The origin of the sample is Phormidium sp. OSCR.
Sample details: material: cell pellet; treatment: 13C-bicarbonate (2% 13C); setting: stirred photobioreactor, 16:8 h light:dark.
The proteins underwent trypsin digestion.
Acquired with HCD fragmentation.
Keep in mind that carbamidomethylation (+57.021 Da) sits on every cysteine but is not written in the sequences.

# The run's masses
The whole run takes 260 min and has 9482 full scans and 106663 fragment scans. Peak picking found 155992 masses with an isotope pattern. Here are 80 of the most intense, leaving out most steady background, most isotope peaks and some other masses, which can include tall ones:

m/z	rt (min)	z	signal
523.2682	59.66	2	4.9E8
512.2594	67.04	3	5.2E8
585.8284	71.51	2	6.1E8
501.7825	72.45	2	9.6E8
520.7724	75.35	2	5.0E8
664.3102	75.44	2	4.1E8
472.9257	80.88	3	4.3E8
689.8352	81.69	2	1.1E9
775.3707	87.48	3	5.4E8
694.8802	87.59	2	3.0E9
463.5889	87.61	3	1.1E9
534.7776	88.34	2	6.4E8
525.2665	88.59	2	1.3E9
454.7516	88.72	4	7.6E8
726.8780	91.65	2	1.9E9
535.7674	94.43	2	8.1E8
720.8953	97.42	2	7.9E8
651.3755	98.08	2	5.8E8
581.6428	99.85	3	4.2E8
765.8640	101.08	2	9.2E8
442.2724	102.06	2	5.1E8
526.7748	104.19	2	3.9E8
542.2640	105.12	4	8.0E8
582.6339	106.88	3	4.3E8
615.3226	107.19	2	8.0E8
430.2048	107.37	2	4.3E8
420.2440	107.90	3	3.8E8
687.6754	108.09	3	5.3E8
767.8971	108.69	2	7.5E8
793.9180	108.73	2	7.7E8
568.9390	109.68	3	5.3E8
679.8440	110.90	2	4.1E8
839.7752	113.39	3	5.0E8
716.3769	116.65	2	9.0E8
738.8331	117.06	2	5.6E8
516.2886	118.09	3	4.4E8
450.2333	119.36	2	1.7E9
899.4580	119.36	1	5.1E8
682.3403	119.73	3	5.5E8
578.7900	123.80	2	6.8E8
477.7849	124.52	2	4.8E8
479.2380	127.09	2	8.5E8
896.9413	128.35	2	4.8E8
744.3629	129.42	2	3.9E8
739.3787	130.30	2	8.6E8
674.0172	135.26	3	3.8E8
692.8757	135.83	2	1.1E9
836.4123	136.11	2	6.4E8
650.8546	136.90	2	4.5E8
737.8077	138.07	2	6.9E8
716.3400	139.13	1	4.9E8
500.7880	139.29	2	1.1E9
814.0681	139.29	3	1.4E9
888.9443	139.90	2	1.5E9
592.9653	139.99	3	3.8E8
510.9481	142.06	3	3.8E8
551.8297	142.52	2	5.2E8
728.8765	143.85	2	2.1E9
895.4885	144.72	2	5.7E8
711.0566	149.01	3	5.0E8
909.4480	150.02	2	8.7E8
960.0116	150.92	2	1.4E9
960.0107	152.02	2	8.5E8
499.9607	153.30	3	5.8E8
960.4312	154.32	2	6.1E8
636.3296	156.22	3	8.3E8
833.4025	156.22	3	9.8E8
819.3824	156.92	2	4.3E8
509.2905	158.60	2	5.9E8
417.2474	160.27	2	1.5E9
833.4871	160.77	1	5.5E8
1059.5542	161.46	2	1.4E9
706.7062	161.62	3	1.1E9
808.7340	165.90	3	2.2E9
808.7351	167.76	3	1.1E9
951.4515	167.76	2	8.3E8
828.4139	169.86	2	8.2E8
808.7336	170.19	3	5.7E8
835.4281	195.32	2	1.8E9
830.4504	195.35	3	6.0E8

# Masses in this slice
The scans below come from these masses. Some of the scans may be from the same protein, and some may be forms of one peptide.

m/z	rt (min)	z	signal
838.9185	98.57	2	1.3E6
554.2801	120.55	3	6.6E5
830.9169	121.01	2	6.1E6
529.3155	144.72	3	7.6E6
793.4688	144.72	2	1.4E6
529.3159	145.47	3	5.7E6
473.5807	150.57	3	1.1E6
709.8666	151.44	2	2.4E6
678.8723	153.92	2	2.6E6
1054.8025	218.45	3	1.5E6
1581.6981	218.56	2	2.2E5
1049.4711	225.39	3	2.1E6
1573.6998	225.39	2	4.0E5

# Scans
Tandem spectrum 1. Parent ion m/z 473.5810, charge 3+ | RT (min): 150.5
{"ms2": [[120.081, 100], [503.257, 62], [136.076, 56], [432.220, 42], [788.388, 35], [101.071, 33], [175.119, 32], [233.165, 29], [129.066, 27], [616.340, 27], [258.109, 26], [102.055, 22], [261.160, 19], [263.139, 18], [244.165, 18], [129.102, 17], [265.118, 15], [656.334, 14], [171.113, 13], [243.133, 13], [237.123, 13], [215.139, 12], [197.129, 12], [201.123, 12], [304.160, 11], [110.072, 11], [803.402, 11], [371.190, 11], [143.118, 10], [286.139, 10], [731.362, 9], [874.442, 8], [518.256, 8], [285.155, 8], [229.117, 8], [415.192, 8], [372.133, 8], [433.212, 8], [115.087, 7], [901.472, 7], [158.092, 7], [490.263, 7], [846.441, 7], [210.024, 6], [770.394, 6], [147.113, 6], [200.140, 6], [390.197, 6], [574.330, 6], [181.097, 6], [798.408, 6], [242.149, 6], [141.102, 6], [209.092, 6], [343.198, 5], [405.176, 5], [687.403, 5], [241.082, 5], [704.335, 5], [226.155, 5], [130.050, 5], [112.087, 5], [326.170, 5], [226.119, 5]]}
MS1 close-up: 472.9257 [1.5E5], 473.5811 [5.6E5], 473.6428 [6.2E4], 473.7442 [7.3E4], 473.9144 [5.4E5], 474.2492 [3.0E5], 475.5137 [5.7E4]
Leading candidate: GAEIFIGDLAQER (confident, 99%)
Matched peaks:
| m/z | ion |
|---|---|
| 175.119 | y1+ |
| 304.160 | y2+ |
| 432.220 | y3+ |
| 503.257 | y4+ |
| 616.340 | y5+ |
| 731.362 | y6+ |
| 788.388 | y7+ |
| 901.472 | y8+ |
| 129.066 | b2+ |
| 258.109 | b3+ |
| 371.190 | b4+ |
| 518.256 | b5+ |
| 158.092 | y1-NH3+ |
| 415.192 | y3-NH3+ |
| 101.071 | a2+ |
| 343.198 | a4+ |
| 490.263 | a5+ |
| 143.118 | int IG-CO |
| 171.113 | int IG |
| 201.123 | int DL-CO |
| 215.139 | int EI-CO |
| 229.117 | int DL |
| 233.165 | int IF-CO |
| 243.133 | int EI |
| 261.160 | int IF |
| 286.139 | int IGD |
| 102.055 | imm E |
| 112.087 | imm R-NH3 |
| 120.081 | imm F |

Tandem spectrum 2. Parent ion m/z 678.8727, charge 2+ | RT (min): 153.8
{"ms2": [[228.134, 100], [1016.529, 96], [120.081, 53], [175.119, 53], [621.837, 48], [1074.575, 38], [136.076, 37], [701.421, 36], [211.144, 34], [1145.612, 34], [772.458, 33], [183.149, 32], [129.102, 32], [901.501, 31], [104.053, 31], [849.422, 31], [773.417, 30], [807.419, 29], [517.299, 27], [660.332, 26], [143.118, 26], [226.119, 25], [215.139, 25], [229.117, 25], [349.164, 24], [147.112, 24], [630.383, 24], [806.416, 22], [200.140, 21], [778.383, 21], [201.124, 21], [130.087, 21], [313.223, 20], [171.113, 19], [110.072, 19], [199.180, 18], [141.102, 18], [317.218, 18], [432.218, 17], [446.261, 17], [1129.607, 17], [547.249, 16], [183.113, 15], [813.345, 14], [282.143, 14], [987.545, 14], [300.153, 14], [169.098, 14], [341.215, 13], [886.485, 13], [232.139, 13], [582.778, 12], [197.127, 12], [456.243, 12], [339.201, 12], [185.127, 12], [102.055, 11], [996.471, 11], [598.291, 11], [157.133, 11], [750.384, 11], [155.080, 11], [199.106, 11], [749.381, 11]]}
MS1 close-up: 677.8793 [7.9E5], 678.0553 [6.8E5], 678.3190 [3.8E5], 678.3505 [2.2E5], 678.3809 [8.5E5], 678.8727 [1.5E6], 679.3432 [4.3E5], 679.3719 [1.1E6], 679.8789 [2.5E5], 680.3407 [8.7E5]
Leading candidate: GGLIDEAALAEAVK (confident, 99%)
Matched peaks:
| m/z | ion |
|---|---|
| 147.112 | y1+ |
| 317.218 | y3+ |
| 446.261 | y4+ |
| 517.299 | y5+ |
| 630.383 | y6+ |
| 701.421 | y7+ |
| 772.458 | y8+ |
| 901.501 | y9+ |
| 1016.529 | y10+ |
| 1129.607 | y11+ |
| 228.134 | b3+ |
| 341.215 | b4+ |
| 456.243 | b5+ |
| 129.102 | y1-H2O+ |
| 130.087 | y1-NH3+ |
| 200.140 | a3+ |
| 313.223 | a4+ |
| 282.143 | int EAV-H2O |
| 300.153 | int EAV |
| 102.055 | imm E |

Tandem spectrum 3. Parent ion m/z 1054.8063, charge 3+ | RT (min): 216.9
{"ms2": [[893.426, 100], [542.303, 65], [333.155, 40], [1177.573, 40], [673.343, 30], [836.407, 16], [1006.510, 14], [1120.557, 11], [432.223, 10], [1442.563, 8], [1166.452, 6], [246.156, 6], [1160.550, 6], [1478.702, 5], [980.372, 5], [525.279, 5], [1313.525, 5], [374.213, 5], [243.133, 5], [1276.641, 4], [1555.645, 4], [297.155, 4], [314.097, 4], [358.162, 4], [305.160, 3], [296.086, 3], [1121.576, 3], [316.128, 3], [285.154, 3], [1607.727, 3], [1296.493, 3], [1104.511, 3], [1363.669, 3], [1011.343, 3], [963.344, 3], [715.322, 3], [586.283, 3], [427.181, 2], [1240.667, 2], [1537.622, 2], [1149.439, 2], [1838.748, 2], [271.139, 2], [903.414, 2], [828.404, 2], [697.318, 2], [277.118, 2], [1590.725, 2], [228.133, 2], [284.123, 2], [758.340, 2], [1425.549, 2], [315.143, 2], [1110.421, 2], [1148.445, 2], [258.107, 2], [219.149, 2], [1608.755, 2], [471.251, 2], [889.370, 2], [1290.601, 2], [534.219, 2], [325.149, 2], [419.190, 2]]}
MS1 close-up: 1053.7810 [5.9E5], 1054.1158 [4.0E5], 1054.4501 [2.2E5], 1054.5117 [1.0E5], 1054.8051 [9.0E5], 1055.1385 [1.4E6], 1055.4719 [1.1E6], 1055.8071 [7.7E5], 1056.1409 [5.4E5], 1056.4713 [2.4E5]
Leading candidate: NAFVGDDGGM(+15.99)WFELEDSVGNIGFM(+15.99)PAQAR (confident, 99%)
Matched peaks:
| m/z | ion |
|---|---|
| 246.156 | y2+ |
| 374.213 | y3+ |
| 542.303 | y5+ |
| 836.407 | y7+ |
| 893.426 | y8+ |
| 1006.510 | y9+ |
| 1120.557 | y10+ |
| 1177.573 | y11+ |
| 1276.641 | y12+ |
| 1363.669 | y13+ |
| 1478.702 | y14+ |
| 333.155 | b3+ |
| 432.223 | b4+ |
| 980.372 | b10+ |
| 1166.452 | b11+ |
| 1313.525 | b12+ |
| 1442.563 | b13+ |
| 1555.645 | b14+ |
| 525.279 | y5-NH3+ |
| 1160.550 | y11-NH3+ |
| 1590.725 | y15-NH3+ |
| 315.143 | b3-H2O+ |
| 316.128 | b3-NH3+ |
| 963.344 | b10-NH3+ |
| 1148.445 | b11-H2O+ |
| 1296.493 | b12-NH3+ |
| 1425.549 | b13-NH3+ |
| 1537.622 | b14-H2O+ |
| 305.160 | a3+ |
| 228.133 | int NI |
| 243.133 | int EL |
| 271.139 | int VGN |
| 277.118 | int FE |
| 285.154 | int GNI |
| 297.155 | int PAQ |
| 358.162 | int LED |
| 419.190 | int FVGD |
| 1149.439 | b11-H2O+ isotope |

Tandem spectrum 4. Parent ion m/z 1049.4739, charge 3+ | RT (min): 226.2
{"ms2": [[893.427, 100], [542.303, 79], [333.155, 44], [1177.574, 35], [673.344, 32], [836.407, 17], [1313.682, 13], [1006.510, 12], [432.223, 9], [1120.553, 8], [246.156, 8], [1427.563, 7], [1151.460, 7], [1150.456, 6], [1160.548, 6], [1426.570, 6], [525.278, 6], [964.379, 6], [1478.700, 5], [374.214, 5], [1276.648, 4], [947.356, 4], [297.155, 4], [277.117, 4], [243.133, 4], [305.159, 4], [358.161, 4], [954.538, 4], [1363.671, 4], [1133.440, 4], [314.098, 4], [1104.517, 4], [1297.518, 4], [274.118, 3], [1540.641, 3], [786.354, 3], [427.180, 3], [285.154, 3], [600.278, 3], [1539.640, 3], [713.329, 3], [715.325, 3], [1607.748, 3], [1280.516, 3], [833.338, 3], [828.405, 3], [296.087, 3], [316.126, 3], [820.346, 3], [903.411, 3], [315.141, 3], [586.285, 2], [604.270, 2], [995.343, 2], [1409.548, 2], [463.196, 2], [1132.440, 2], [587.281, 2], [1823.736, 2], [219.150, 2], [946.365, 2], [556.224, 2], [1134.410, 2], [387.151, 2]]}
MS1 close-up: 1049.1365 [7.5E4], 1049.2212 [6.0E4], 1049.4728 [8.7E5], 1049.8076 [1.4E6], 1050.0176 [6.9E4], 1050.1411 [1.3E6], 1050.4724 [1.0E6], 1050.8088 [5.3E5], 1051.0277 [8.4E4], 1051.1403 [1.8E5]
Relative to scan 3, the neutral mass is about 16.00 Da lighter. The peaks in common include scan 3's y7+, y8+, y9+, y10+, y11+, y12+, y13+ and y14+. Moved by the same mass: that scan's b10+ to 964.379, b11+ to 1150.456, b12+ to 1297.518, b13+ to 1426.570, b14+ to 1539.640.
Leading candidate: NAFVGDDGGMWFELEDSVGNIGFM(+15.99)PAQAR (confident, 99%)
Matched peaks:
| m/z | ion |
|---|---|
| 246.156 | y2+ |
| 374.214 | y3+ |
| 542.303 | y5+ |
| 836.407 | y7+ |
| 893.427 | y8+ |
| 1006.510 | y9+ |
| 1120.553 | y10+ |
| 1177.574 | y11+ |
| 1276.648 | y12+ |
| 1363.671 | y13+ |
| 1478.700 | y14+ |
| 1607.748 | y15+ |
| 333.155 | b3+ |
| 432.223 | b4+ |
| 604.270 | b6+ |
| 833.338 | b9+ |
| 964.379 | b10+ |
| 1150.456 | b11+ |
| 1297.518 | b12+ |
| 1426.570 | b13+ |
| 1539.640 | b14+ |
| 525.278 | y5-NH3+ |
| 1160.548 | y11-NH3+ |
| 315.141 | b3-H2O+ |
| 316.126 | b3-NH3+ |
| 946.365 | b10-H2O+ |
| 947.356 | b10-NH3+ |
| 1132.440 | b11-H2O+ |
| 1133.440 | b11-NH3+ |
| 1409.548 | b13-NH3+ |
| 305.159 | a3+ |
| 243.133 | int EL |
| 277.117 | int FE |
| 285.154 | int GNI |
| 297.155 | int PAQ |
| 358.161 | int LED |
| 387.151 | int VGDD |
| 463.196 | int WFE |
| 1151.460 | b11+ isotope |
| 1427.563 | b13+ isotope |
| 1540.641 | b14+ isotope |

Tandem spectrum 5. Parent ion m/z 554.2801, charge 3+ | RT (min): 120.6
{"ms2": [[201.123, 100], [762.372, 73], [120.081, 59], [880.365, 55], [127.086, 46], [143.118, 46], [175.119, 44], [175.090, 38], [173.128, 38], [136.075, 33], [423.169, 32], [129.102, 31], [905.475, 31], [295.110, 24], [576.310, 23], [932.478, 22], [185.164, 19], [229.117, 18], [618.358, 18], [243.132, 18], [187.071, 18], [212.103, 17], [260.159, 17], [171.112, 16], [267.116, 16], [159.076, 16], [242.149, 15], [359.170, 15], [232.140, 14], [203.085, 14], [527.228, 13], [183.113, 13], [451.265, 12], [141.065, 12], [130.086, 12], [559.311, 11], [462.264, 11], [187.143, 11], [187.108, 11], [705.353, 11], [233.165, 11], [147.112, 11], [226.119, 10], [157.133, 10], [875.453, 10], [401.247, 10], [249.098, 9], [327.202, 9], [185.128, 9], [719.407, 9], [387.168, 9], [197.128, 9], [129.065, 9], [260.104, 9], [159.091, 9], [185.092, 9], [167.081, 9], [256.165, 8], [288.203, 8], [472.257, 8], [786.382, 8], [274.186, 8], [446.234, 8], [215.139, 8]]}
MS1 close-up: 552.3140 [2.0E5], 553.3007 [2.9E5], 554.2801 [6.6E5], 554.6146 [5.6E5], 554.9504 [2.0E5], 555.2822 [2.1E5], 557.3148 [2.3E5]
Leading candidate: ASAPSMALGIGENSTVR (confident, 99%)
Matched peaks:
| m/z | ion |
|---|---|
| 175.119 | y1+ |
| 274.186 | y2+ |
| 462.264 | y4+ |
| 576.310 | y5+ |
| 705.353 | y6+ |
| 762.372 | y7+ |
| 875.453 | y8+ |
| 932.478 | y9+ |
| 159.076 | b2+ |
| 786.382 | b9+ |
| 141.065 | b2-H2O+ |
| 212.103 | b3-H2O+ |
| 527.228 | b6-H2O+ |
| 242.149 | int ALG |
| 387.168 | int APSM |

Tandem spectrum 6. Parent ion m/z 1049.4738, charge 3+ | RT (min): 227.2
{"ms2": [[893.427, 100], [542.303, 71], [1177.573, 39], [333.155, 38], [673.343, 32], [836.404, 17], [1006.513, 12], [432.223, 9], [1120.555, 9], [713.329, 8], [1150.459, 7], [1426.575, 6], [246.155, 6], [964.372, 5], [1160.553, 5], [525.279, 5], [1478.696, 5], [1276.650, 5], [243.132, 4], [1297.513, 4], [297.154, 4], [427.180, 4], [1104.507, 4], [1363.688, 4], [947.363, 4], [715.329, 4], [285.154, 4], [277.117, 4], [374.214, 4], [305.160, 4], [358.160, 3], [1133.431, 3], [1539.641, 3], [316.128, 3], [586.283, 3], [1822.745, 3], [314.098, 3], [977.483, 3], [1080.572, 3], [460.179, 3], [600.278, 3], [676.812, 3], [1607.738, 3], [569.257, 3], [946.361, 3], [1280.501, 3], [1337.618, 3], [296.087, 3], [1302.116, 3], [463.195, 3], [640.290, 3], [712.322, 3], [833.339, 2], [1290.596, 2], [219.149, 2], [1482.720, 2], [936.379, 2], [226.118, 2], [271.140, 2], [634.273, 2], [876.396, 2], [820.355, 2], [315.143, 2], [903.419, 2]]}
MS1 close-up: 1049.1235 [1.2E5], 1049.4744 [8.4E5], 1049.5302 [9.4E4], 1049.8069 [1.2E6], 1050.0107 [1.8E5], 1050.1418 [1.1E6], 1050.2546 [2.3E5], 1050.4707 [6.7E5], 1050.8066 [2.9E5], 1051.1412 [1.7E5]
The same precursor as scan 4. Recurring here: scan 4's y8+, y9+, y10+, y11+, y12+, y13+, y14+ and y15+.
Leading candidate: NAFVGDDGGMWFELEDSVGNIGFM(+15.99)PAQAR (confident, 99%)
Matched peaks:
| m/z | ion |
|---|---|
| 246.155 | y2+ |
| 374.214 | y3+ |
| 542.303 | y5+ |
| 836.404 | y7+ |
| 893.427 | y8+ |
| 1006.513 | y9+ |
| 1120.555 | y10+ |
| 1177.573 | y11+ |
| 1276.650 | y12+ |
| 1363.688 | y13+ |
| 1478.696 | y14+ |
| 1607.738 | y15+ |
| 333.155 | b3+ |
| 432.223 | b4+ |
| 833.339 | b9+ |
| 964.372 | b10+ |
| 1150.459 | b11+ |
| 1297.513 | b12+ |
| 1426.575 | b13+ |
| 1539.641 | b14+ |
| 525.279 | y5-NH3+ |
| 876.396 | y8-NH3+ |
| 1160.553 | y11-NH3+ |
| 673.343 | y13-H2O++ |
| 315.143 | b3-H2O+ |
| 316.128 | b3-NH3+ |
| 946.361 | b10-H2O+ |
| 947.363 | b10-NH3+ |
| 1133.431 | b11-NH3+ |
| 1280.501 | b12-NH3+ |
| 305.160 | a3+ |
| 936.379 | a10+ |
| 243.132 | int EL |
| 271.140 | int VGN |
| 277.117 | int FE |
| 285.154 | int GNI |
| 297.154 | int PAQ |
| 358.160 | int LED |
| 463.195 | int WFE |

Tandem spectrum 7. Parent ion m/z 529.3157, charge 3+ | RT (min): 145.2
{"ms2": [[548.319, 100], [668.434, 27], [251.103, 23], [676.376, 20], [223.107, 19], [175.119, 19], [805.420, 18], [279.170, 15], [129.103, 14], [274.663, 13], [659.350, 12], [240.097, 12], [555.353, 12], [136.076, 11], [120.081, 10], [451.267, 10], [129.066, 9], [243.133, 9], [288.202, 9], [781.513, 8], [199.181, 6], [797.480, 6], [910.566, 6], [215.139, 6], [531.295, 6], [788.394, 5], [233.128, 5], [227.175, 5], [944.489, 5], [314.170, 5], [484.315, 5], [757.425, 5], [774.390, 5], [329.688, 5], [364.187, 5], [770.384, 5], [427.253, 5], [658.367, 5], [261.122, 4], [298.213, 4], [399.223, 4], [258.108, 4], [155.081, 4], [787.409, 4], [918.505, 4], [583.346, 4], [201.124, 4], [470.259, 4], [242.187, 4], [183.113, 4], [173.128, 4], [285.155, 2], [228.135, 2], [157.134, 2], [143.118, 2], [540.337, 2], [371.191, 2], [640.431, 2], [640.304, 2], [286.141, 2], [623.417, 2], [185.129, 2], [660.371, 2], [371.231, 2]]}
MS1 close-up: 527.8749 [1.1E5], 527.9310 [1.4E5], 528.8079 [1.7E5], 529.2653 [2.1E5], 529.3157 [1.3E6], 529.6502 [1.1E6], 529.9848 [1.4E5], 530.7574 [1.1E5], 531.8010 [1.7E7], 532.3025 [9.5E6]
Leading candidate: LKELALLEQPYIR (confident, 99%)
Matched peaks:
| m/z | ion |
|---|---|
| 175.119 | y1+ |
| 288.202 | y2+ |
| 451.267 | y3+ |
| 548.319 | y4+ |
| 274.663 | y4++ |
| 676.376 | y5+ |
| 805.420 | y6+ |
| 918.505 | y7+ |
| 242.187 | b2+ |
| 371.231 | b3+ |
| 484.315 | b4+ |
| 555.353 | b5+ |
| 668.434 | b6+ |
| 781.513 | b7+ |
| 910.566 | b8+ |
| 531.295 | y4-NH3+ |
| 659.350 | y5-NH3+ |
| 787.409 | y6-H2O+ |
| 788.394 | y6-NH3+ |
| 157.134 | int LA-CO |
| 185.129 | int LA |
| 199.181 | int LL-CO |
| 215.139 | int EL-CO |
| 227.175 | int LL |
| 233.128 | int PY-CO |
| 240.097 | int EQ-H2O |
| 243.133 | int EL |
| 258.108 | int EQ |
| 261.122 | int PY |
| 298.213 | int LAL |
| 314.170 | int ELA |
| 371.191 | int LEQ |
| 427.253 | int ELAL |
| 136.076 | imm Y |

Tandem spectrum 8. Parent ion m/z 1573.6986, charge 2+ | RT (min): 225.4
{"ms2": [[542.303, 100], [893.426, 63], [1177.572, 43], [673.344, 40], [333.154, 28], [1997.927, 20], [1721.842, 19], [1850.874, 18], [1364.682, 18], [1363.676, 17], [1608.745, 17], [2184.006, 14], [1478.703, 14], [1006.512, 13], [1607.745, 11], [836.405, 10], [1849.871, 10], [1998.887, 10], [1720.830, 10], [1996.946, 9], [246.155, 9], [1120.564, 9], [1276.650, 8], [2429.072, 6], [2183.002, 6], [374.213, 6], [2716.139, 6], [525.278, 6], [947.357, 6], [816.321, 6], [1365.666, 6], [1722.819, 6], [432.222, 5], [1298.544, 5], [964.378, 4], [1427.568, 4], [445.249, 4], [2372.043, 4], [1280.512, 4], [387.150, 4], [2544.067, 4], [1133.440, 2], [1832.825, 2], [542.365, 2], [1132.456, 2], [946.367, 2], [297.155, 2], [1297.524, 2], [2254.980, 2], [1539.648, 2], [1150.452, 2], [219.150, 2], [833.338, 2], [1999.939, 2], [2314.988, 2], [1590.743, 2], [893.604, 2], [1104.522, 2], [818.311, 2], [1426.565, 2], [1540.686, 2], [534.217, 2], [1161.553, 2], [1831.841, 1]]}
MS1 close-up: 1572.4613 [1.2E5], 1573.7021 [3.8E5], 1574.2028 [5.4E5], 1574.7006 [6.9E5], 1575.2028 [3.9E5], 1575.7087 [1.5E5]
The same neutral mass as scan 6, in a different charge state, but 2 min earlier. The peaks in common include scan 6's y8+, y9+, y10+, y11+, y12+, y13+, y14+ and y15+.
Leading candidate: NAFVGDDGGMWFELEDSVGNIGFM(+15.99)PAQAR (confident, 99%)
Matched peaks:
| m/z | ion |
|---|---|
| 246.155 | y2+ |
| 374.213 | y3+ |
| 445.249 | y4+ |
| 542.303 | y5+ |
| 836.405 | y7+ |
| 893.426 | y8+ |
| 1006.512 | y9+ |
| 1120.564 | y10+ |
| 1177.572 | y11+ |
| 1276.650 | y12+ |
| 1363.676 | y13+ |
| 1478.703 | y14+ |
| 1607.745 | y15+ |
| 1720.830 | y16+ |
| 1849.871 | y17+ |
| 1996.946 | y18+ |
| 2183.002 | y19+ |
| 333.154 | b3+ |
| 432.222 | b4+ |
| 833.338 | b9+ |
| 964.378 | b10+ |
| 1150.452 | b11+ |
| 1297.524 | b12+ |
| 1426.565 | b13+ |
| 1539.648 | b14+ |
| 525.278 | y5-NH3+ |
| 1831.841 | y17-H2O+ |
| 1832.825 | y17-NH3+ |
| 816.321 | b9-NH3+ |
| 946.367 | b10-H2O+ |
| 947.357 | b10-NH3+ |
| 1132.456 | b11-H2O+ |
| 1133.440 | b11-NH3+ |
| 1280.512 | b12-NH3+ |
| 297.155 | int PAQ |
| 387.150 | int VGDD |
| 1364.682 | y13+ isotope |
| 1608.745 | y15+ isotope |
| 1721.842 | y16+ isotope |
| 1850.874 | y17+ isotope |
| 2184.006 | y19+ isotope |

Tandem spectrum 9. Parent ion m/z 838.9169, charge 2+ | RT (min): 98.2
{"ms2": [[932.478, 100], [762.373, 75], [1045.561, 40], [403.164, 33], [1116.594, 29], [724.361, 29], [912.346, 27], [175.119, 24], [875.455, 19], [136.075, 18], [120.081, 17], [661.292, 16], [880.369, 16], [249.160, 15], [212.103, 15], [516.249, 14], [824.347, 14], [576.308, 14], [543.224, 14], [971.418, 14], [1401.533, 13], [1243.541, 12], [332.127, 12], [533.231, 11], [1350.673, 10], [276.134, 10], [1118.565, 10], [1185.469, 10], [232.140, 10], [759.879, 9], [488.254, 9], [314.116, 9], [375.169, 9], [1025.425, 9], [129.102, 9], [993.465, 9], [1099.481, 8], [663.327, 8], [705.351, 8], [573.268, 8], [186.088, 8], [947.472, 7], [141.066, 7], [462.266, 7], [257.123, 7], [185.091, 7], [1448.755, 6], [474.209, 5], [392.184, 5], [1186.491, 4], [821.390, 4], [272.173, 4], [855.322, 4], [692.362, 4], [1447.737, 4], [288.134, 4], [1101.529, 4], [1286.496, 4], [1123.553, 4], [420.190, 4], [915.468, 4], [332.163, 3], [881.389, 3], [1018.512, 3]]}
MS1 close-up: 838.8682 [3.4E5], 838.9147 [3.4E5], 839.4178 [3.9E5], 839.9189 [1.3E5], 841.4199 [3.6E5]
Relative to scan 5, the neutral mass is about 16.00 Da heavier. The peaks in common include that scan's y1+, y4+, y5+, y6+, y7+, y8+ and y9+.
Leading candidate: ASAPSM(+15.99)ALGIGENSTVR (confident, 99%)
Matched peaks:
| m/z | ion |
|---|---|
| 175.119 | y1+ |
| 462.266 | y4+ |
| 576.308 | y5+ |
| 705.351 | y6+ |
| 762.373 | y7+ |
| 875.455 | y8+ |
| 932.478 | y9+ |
| 1045.561 | y10+ |
| 1116.594 | y11+ |
| 1350.673 | y13+ |
| 1447.737 | y14+ |
| 724.361 | y14++ |
| 759.879 | y15++ |
| 915.468 | b10+ |
| 1101.529 | b12+ |
| 692.362 | y14-CH4SO++ |
| 141.066 | b2-H2O+ |
| 212.103 | b3-H2O+ |
| 543.224 | b6-H2O+ |
| 185.091 | int PS |
| 314.116 | int PSM(+15.99)-H2O |
| 332.127 | int PSM(+15.99) |
| 332.163 | int M(+15.99)AL |
| 403.164 | int APSM(+15.99) |
| 516.249 | int PSM(+15.99)AL |
| 573.268 | int PSM(+15.99)ALG |

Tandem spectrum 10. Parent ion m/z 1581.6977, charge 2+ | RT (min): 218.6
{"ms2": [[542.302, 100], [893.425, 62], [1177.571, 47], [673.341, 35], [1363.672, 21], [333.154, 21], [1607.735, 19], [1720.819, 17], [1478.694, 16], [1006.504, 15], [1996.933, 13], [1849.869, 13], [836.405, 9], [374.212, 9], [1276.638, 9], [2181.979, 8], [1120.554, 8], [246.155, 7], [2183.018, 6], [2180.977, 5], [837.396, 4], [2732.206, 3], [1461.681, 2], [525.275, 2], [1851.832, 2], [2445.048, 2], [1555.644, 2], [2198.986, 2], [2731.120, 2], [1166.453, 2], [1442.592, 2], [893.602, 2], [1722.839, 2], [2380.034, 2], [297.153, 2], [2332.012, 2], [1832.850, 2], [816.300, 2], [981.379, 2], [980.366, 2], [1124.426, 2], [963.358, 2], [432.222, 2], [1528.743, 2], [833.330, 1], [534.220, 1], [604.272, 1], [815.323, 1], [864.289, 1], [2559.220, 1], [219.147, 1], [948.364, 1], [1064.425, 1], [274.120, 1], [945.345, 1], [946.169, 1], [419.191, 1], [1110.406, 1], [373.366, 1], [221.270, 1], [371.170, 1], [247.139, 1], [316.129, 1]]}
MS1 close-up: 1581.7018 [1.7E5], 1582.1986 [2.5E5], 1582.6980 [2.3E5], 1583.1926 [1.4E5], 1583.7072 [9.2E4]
Same neutral mass as scan 3, in a different charge state, but 2 min later. Recurring here: that scan's y7+, y8+, y9+, y10+, y11+, y12+, y13+ and y14+.
Leading candidate: NAFVGDDGGM(+15.99)WFELEDSVGNIGFM(+15.99)PAQAR (confident, 99%)
Matched peaks:
| m/z | ion |
|---|---|
| 246.155 | y2+ |
| 374.212 | y3+ |
| 542.302 | y5+ |
| 836.405 | y7+ |
| 893.425 | y8+ |
| 1006.504 | y9+ |
| 1120.554 | y10+ |
| 1177.571 | y11+ |
| 1276.638 | y12+ |
| 1363.672 | y13+ |
| 1478.694 | y14+ |
| 1607.735 | y15+ |
| 1720.819 | y16+ |
| 1849.869 | y17+ |
| 1996.933 | y18+ |
| 2183.018 | y19+ |
| 333.154 | b3+ |
| 432.222 | b4+ |
| 604.272 | b6+ |
| 833.330 | b9+ |
| 980.366 | b10+ |
| 1166.453 | b11+ |
| 1555.644 | b14+ |
| 525.275 | y5-NH3+ |
| 1461.681 | y14-NH3+ |
| 1832.850 | y17-NH3+ |
| 316.129 | b3-NH3+ |
| 815.323 | b9-H2O+ |
| 963.358 | b10-NH3+ |
| 297.153 | int PAQ |
| 419.191 | int FVGD |

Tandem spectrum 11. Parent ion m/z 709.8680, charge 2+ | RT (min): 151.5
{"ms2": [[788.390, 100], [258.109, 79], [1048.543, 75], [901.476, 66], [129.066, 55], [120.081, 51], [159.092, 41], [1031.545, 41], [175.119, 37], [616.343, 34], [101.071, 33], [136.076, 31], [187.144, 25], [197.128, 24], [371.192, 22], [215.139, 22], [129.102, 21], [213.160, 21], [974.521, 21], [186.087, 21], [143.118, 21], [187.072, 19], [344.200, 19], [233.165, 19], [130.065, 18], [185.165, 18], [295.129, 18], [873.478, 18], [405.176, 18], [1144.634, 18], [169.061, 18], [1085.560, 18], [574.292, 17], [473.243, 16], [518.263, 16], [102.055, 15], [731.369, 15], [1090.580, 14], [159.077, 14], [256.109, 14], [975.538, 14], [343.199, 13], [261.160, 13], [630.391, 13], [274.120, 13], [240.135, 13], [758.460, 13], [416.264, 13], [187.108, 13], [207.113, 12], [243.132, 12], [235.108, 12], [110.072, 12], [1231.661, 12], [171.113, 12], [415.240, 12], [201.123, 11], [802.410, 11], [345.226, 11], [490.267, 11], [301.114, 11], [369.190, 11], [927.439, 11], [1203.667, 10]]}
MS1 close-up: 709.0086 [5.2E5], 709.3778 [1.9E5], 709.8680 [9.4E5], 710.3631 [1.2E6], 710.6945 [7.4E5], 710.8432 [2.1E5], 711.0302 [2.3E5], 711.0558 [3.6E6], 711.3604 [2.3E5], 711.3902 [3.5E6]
Same neutral mass as scan 1, in a different charge state. Shared peaks include that scan's b3+, b4+, b5+, y1+, y5+, y6+, y7+ and y8+.
Leading candidate: GAEIFIGDLAQER (confident, 99%)
Matched peaks:
| m/z | ion |
|---|---|
| 175.119 | y1+ |
| 616.343 | y5+ |
| 731.369 | y6+ |
| 788.390 | y7+ |
| 901.476 | y8+ |
| 1048.543 | y9+ |
| 129.066 | b2+ |
| 258.109 | b3+ |
| 371.192 | b4+ |
| 518.263 | b5+ |
| 101.071 | a2+ |
| 343.199 | a4+ |
| 490.267 | a5+ |
| 143.118 | int IG-CO |
| 171.113 | int IG |
| 215.139 | int EI-CO |
| 233.165 | int IF-CO |
| 243.132 | int EI |
| 261.160 | int IF |
| 102.055 | imm E |
| 120.081 | imm F |

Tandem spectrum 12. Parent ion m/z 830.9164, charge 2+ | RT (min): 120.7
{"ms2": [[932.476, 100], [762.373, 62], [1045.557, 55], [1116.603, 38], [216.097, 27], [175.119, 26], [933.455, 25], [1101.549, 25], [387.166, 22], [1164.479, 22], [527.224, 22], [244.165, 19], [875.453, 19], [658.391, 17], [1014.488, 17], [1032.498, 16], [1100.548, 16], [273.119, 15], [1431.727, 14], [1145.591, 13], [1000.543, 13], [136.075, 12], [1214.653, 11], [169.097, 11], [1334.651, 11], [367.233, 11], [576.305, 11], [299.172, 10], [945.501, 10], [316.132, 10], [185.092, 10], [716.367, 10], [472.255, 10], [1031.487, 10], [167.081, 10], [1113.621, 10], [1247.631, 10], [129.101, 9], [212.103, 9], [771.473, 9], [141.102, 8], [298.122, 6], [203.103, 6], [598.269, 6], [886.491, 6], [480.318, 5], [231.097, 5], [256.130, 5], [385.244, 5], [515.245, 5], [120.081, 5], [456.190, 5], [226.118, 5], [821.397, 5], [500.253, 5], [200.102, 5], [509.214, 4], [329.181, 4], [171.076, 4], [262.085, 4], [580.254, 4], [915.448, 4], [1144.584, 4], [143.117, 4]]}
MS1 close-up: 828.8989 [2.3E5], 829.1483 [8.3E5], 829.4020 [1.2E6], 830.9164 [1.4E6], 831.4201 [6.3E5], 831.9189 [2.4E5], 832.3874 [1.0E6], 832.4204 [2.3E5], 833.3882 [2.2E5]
Same neutral mass as scan 5, at another charge and at about the same time. The peaks in common include that scan's y1+, y5+, y7+, y8+ and y9+.
Leading candidate: ASAPSMALGIGENSTVR (confident, 99%)
Matched peaks:
| m/z | ion |
|---|---|
| 175.119 | y1+ |
| 576.305 | y5+ |
| 762.373 | y7+ |
| 875.453 | y8+ |
| 932.476 | y9+ |
| 1045.557 | y10+ |
| 1116.603 | y11+ |
| 1247.631 | y12+ |
| 1334.651 | y13+ |
| 1431.727 | y14+ |
| 716.367 | y14++ |
| 915.448 | y9-NH3+ |
| 212.103 | b3-H2O+ |
| 527.224 | b6-H2O+ |
| 598.269 | b7-H2O+ |
| 141.102 | int AP-CO |
| 167.081 | int PS-H2O |
| 169.097 | int AP |
| 185.092 | int PS |
| 256.130 | int SAP |
| 298.122 | int PSM-H2O |
| 316.132 | int PSM |
| 387.166 | int APSM |
| 500.253 | int PSMAL |

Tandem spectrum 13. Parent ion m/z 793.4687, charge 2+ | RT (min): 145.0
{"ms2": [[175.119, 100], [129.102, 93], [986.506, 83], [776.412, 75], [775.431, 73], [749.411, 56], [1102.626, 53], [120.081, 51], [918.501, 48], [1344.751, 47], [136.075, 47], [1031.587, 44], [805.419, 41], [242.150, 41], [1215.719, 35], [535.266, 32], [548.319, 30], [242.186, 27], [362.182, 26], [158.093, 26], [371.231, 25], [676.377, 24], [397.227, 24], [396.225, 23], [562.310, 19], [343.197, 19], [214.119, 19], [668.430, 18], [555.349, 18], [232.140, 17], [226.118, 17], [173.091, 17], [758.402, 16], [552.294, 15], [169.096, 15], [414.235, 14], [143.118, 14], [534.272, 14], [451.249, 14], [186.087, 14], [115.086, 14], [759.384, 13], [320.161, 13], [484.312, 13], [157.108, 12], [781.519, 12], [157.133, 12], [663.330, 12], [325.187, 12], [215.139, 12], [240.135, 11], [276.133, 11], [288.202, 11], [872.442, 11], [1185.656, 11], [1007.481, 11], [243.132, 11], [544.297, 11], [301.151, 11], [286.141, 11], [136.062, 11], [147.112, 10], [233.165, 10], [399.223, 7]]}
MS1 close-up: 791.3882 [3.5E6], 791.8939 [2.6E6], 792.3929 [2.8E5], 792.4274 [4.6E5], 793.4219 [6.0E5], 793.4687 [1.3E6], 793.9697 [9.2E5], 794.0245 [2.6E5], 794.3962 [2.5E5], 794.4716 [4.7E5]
The same neutral mass as scan 7, in a different charge state and at about the same time. The peaks in common include that scan's b6+, b7+, y1+, y2+, y4+, y5+, y6+ and y7+.
Leading candidate: LKELALLEQPYIR (confident, 99%)
Matched peaks:
| m/z | ion |
|---|---|
| 175.119 | y1+ |
| 288.202 | y2+ |
| 548.319 | y4+ |
| 676.377 | y5+ |
| 805.419 | y6+ |
| 918.501 | y7+ |
| 1031.587 | y8+ |
| 1102.626 | y9+ |
| 1215.719 | y10+ |
| 1344.751 | y11+ |
| 242.186 | b2+ |
| 371.231 | b3+ |
| 484.312 | b4+ |
| 555.349 | b5+ |
| 668.430 | b6+ |
| 781.519 | b7+ |
| 157.108 | y1-H2O+ |
| 158.093 | y1-NH3+ |
| 136.075 | imm Y |

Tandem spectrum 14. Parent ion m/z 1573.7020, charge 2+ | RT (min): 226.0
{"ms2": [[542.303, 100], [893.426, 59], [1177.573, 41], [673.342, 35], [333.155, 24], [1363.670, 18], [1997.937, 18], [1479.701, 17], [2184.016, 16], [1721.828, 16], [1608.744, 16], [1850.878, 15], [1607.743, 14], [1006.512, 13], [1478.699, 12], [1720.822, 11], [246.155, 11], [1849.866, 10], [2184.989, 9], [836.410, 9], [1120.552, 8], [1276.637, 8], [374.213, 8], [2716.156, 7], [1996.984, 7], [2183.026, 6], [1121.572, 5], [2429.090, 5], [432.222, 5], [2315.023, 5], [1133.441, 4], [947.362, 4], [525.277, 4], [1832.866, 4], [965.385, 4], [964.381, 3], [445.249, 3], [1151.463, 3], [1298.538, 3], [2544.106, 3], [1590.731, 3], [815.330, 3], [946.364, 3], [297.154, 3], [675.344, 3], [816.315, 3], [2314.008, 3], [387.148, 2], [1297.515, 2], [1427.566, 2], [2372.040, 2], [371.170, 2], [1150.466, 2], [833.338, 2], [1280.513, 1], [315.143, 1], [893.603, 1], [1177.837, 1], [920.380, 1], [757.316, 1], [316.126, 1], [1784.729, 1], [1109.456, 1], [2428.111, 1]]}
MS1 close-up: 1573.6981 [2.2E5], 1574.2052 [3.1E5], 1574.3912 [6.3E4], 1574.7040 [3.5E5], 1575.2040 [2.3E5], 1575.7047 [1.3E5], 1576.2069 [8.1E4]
Same precursor as scan 8. Shared peaks include scan 8's y11+, y12+, y13+, y14+, y15+, y16+, y17+ and y19+.
Leading candidate: NAFVGDDGGMWFELEDSVGNIGFM(+15.99)PAQAR (confident, 99%)
Matched peaks:
| m/z | ion |
|---|---|
| 246.155 | y2+ |
| 374.213 | y3+ |
| 445.249 | y4+ |
| 542.303 | y5+ |
| 836.410 | y7+ |
| 893.426 | y8+ |
| 1006.512 | y9+ |
| 1120.552 | y10+ |
| 1177.573 | y11+ |
| 1276.637 | y12+ |
| 1363.670 | y13+ |
| 1478.699 | y14+ |
| 1607.743 | y15+ |
| 1720.822 | y16+ |
| 1849.866 | y17+ |
| 2183.026 | y19+ |
| 2428.111 | y22+ |
| 333.155 | b3+ |
| 432.222 | b4+ |
| 833.338 | b9+ |
| 964.381 | b10+ |
| 1150.466 | b11+ |
| 1297.515 | b12+ |
| 525.277 | y5-NH3+ |
| 315.143 | b3-H2O+ |
| 316.126 | b3-NH3+ |
| 815.330 | b9-H2O+ |
| 816.315 | b9-NH3+ |
| 946.364 | b10-H2O+ |
| 1133.441 | b11-NH3+ |
| 297.154 | int PAQ |
| 387.148 | int VGDD |
| 965.385 | b10+ isotope |
| 1479.701 | y14+ isotope |
| 1608.744 | y15+ isotope |
| 1721.828 | y16+ isotope |
| 1850.878 | y17+ isotope |

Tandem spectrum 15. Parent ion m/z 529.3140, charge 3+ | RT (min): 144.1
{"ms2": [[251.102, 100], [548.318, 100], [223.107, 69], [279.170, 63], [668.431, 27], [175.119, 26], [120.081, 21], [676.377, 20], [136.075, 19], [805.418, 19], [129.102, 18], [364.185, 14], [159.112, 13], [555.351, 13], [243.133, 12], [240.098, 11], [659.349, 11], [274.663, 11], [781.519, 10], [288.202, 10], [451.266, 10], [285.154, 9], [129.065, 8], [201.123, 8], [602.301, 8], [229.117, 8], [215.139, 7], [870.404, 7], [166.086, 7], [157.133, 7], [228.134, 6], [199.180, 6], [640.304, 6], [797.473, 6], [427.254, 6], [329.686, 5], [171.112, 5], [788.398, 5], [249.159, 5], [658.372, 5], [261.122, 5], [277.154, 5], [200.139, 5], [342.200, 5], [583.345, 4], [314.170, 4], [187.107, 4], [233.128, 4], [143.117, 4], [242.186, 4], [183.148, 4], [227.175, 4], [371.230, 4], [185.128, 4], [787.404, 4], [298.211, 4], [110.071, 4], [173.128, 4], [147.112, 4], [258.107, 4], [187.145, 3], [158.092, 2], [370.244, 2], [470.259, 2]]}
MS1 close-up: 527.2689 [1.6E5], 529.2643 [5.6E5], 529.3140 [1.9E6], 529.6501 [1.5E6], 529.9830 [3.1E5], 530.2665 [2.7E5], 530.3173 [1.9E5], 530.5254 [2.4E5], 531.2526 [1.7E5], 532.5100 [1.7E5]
The same neutral mass as scan 13, at another charge. The peaks in common include that scan's b5+, b6+, b7+, y1+, y2+, y4+, y5+ and y6+.
Leading candidate: LKELALLEQPYIR (confident, 99%)
Matched peaks:
| m/z | ion |
|---|---|
| 175.119 | y1+ |
| 288.202 | y2+ |
| 451.266 | y3+ |
| 548.318 | y4+ |
| 274.663 | y4++ |
| 676.377 | y5+ |
| 805.418 | y6+ |
| 242.186 | b2+ |
| 371.230 | b3+ |
| 555.351 | b5+ |
| 668.431 | b6+ |
| 781.519 | b7+ |
| 158.092 | y1-NH3+ |
| 659.349 | y5-NH3+ |
| 787.404 | y6-H2O+ |
| 788.398 | y6-NH3+ |
| 298.211 | int LAL |
| 314.170 | int ELA |
| 427.254 | int ELAL |
| 136.075 | imm Y |

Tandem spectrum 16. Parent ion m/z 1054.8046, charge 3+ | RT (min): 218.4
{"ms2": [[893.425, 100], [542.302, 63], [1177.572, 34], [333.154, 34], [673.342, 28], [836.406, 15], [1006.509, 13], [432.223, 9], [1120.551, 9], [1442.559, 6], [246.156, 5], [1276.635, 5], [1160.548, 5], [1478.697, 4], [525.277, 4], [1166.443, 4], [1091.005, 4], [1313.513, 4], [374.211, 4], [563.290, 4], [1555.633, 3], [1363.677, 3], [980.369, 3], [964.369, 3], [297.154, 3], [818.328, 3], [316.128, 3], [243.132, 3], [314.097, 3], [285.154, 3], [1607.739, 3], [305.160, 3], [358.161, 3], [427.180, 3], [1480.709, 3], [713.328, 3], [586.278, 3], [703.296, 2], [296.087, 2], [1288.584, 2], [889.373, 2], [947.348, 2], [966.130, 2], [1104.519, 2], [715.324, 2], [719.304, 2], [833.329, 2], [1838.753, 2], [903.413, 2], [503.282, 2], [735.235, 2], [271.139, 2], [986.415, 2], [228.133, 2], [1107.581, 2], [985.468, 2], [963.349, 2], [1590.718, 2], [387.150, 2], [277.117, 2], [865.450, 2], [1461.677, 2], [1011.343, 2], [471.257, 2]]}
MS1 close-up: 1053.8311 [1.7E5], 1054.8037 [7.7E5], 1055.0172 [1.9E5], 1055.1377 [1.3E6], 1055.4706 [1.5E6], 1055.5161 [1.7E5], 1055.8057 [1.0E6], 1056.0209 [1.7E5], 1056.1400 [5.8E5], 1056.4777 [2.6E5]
The same precursor as scan 3, but 2 min later. The peaks in common include that scan's y7+, y8+, y9+, y10+, y11+, y12+, y13+ and y14+.
Leading candidate: NAFVGDDGGM(+15.99)WFELEDSVGNIGFM(+15.99)PAQAR (confident, 98%)
Matched peaks:
| m/z | ion |
|---|---|
| 246.156 | y2+ |
| 374.211 | y3+ |
| 542.302 | y5+ |
| 836.406 | y7+ |
| 893.425 | y8+ |
| 1006.509 | y9+ |
| 1120.551 | y10+ |
| 1177.572 | y11+ |
| 1276.635 | y12+ |
| 1363.677 | y13+ |
| 1478.697 | y14+ |
| 1607.739 | y15+ |
| 333.154 | b3+ |
| 432.223 | b4+ |
| 719.304 | b7+ |
| 833.329 | b9+ |
| 980.369 | b10+ |
| 1166.443 | b11+ |
| 1313.513 | b12+ |
| 1442.559 | b13+ |
| 1555.633 | b14+ |
| 525.277 | y5-NH3+ |
| 1160.548 | y11-NH3+ |
| 673.342 | y13-H2O++ |
| 1461.677 | y14-NH3+ |
| 1590.718 | y15-NH3+ |
| 316.128 | b3-NH3+ |
| 963.349 | b10-NH3+ |
| 305.160 | a3+ |
| 228.133 | int NI |
| 243.132 | int EL |
| 271.139 | int VGN |
| 277.117 | int FE |
| 285.154 | int GNI |
| 297.154 | int PAQ |
| 358.161 | int LED |
| 387.150 | int VGDD |

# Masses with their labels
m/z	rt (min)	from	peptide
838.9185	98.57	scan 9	ASAPSM(+15.99)ALGIGENSTVR
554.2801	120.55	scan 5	ASAPSMALGIGENSTVR
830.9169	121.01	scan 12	ASAPSMALGIGENSTVR
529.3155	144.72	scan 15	LKELALLEQPYIR
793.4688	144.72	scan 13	LKELALLEQPYIR
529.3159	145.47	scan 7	LKELALLEQPYIR
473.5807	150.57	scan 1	GAEIFIGDLAQER
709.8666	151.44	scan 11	GAEIFIGDLAQER
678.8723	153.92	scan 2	GGLIDEAALAEAVK
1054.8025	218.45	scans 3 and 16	NAFVGDDGGM(+15.99)WFELEDSVGNIGFM(+15.99)PAQAR
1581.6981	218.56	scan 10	NAFVGDDGGM(+15.99)WFELEDSVGNIGFM(+15.99)PAQAR
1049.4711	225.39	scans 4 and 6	NAFVGDDGGMWFELEDSVGNIGFM(+15.99)PAQAR
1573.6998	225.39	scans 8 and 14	NAFVGDDGGMWFELEDSVGNIGFM(+15.99)PAQAR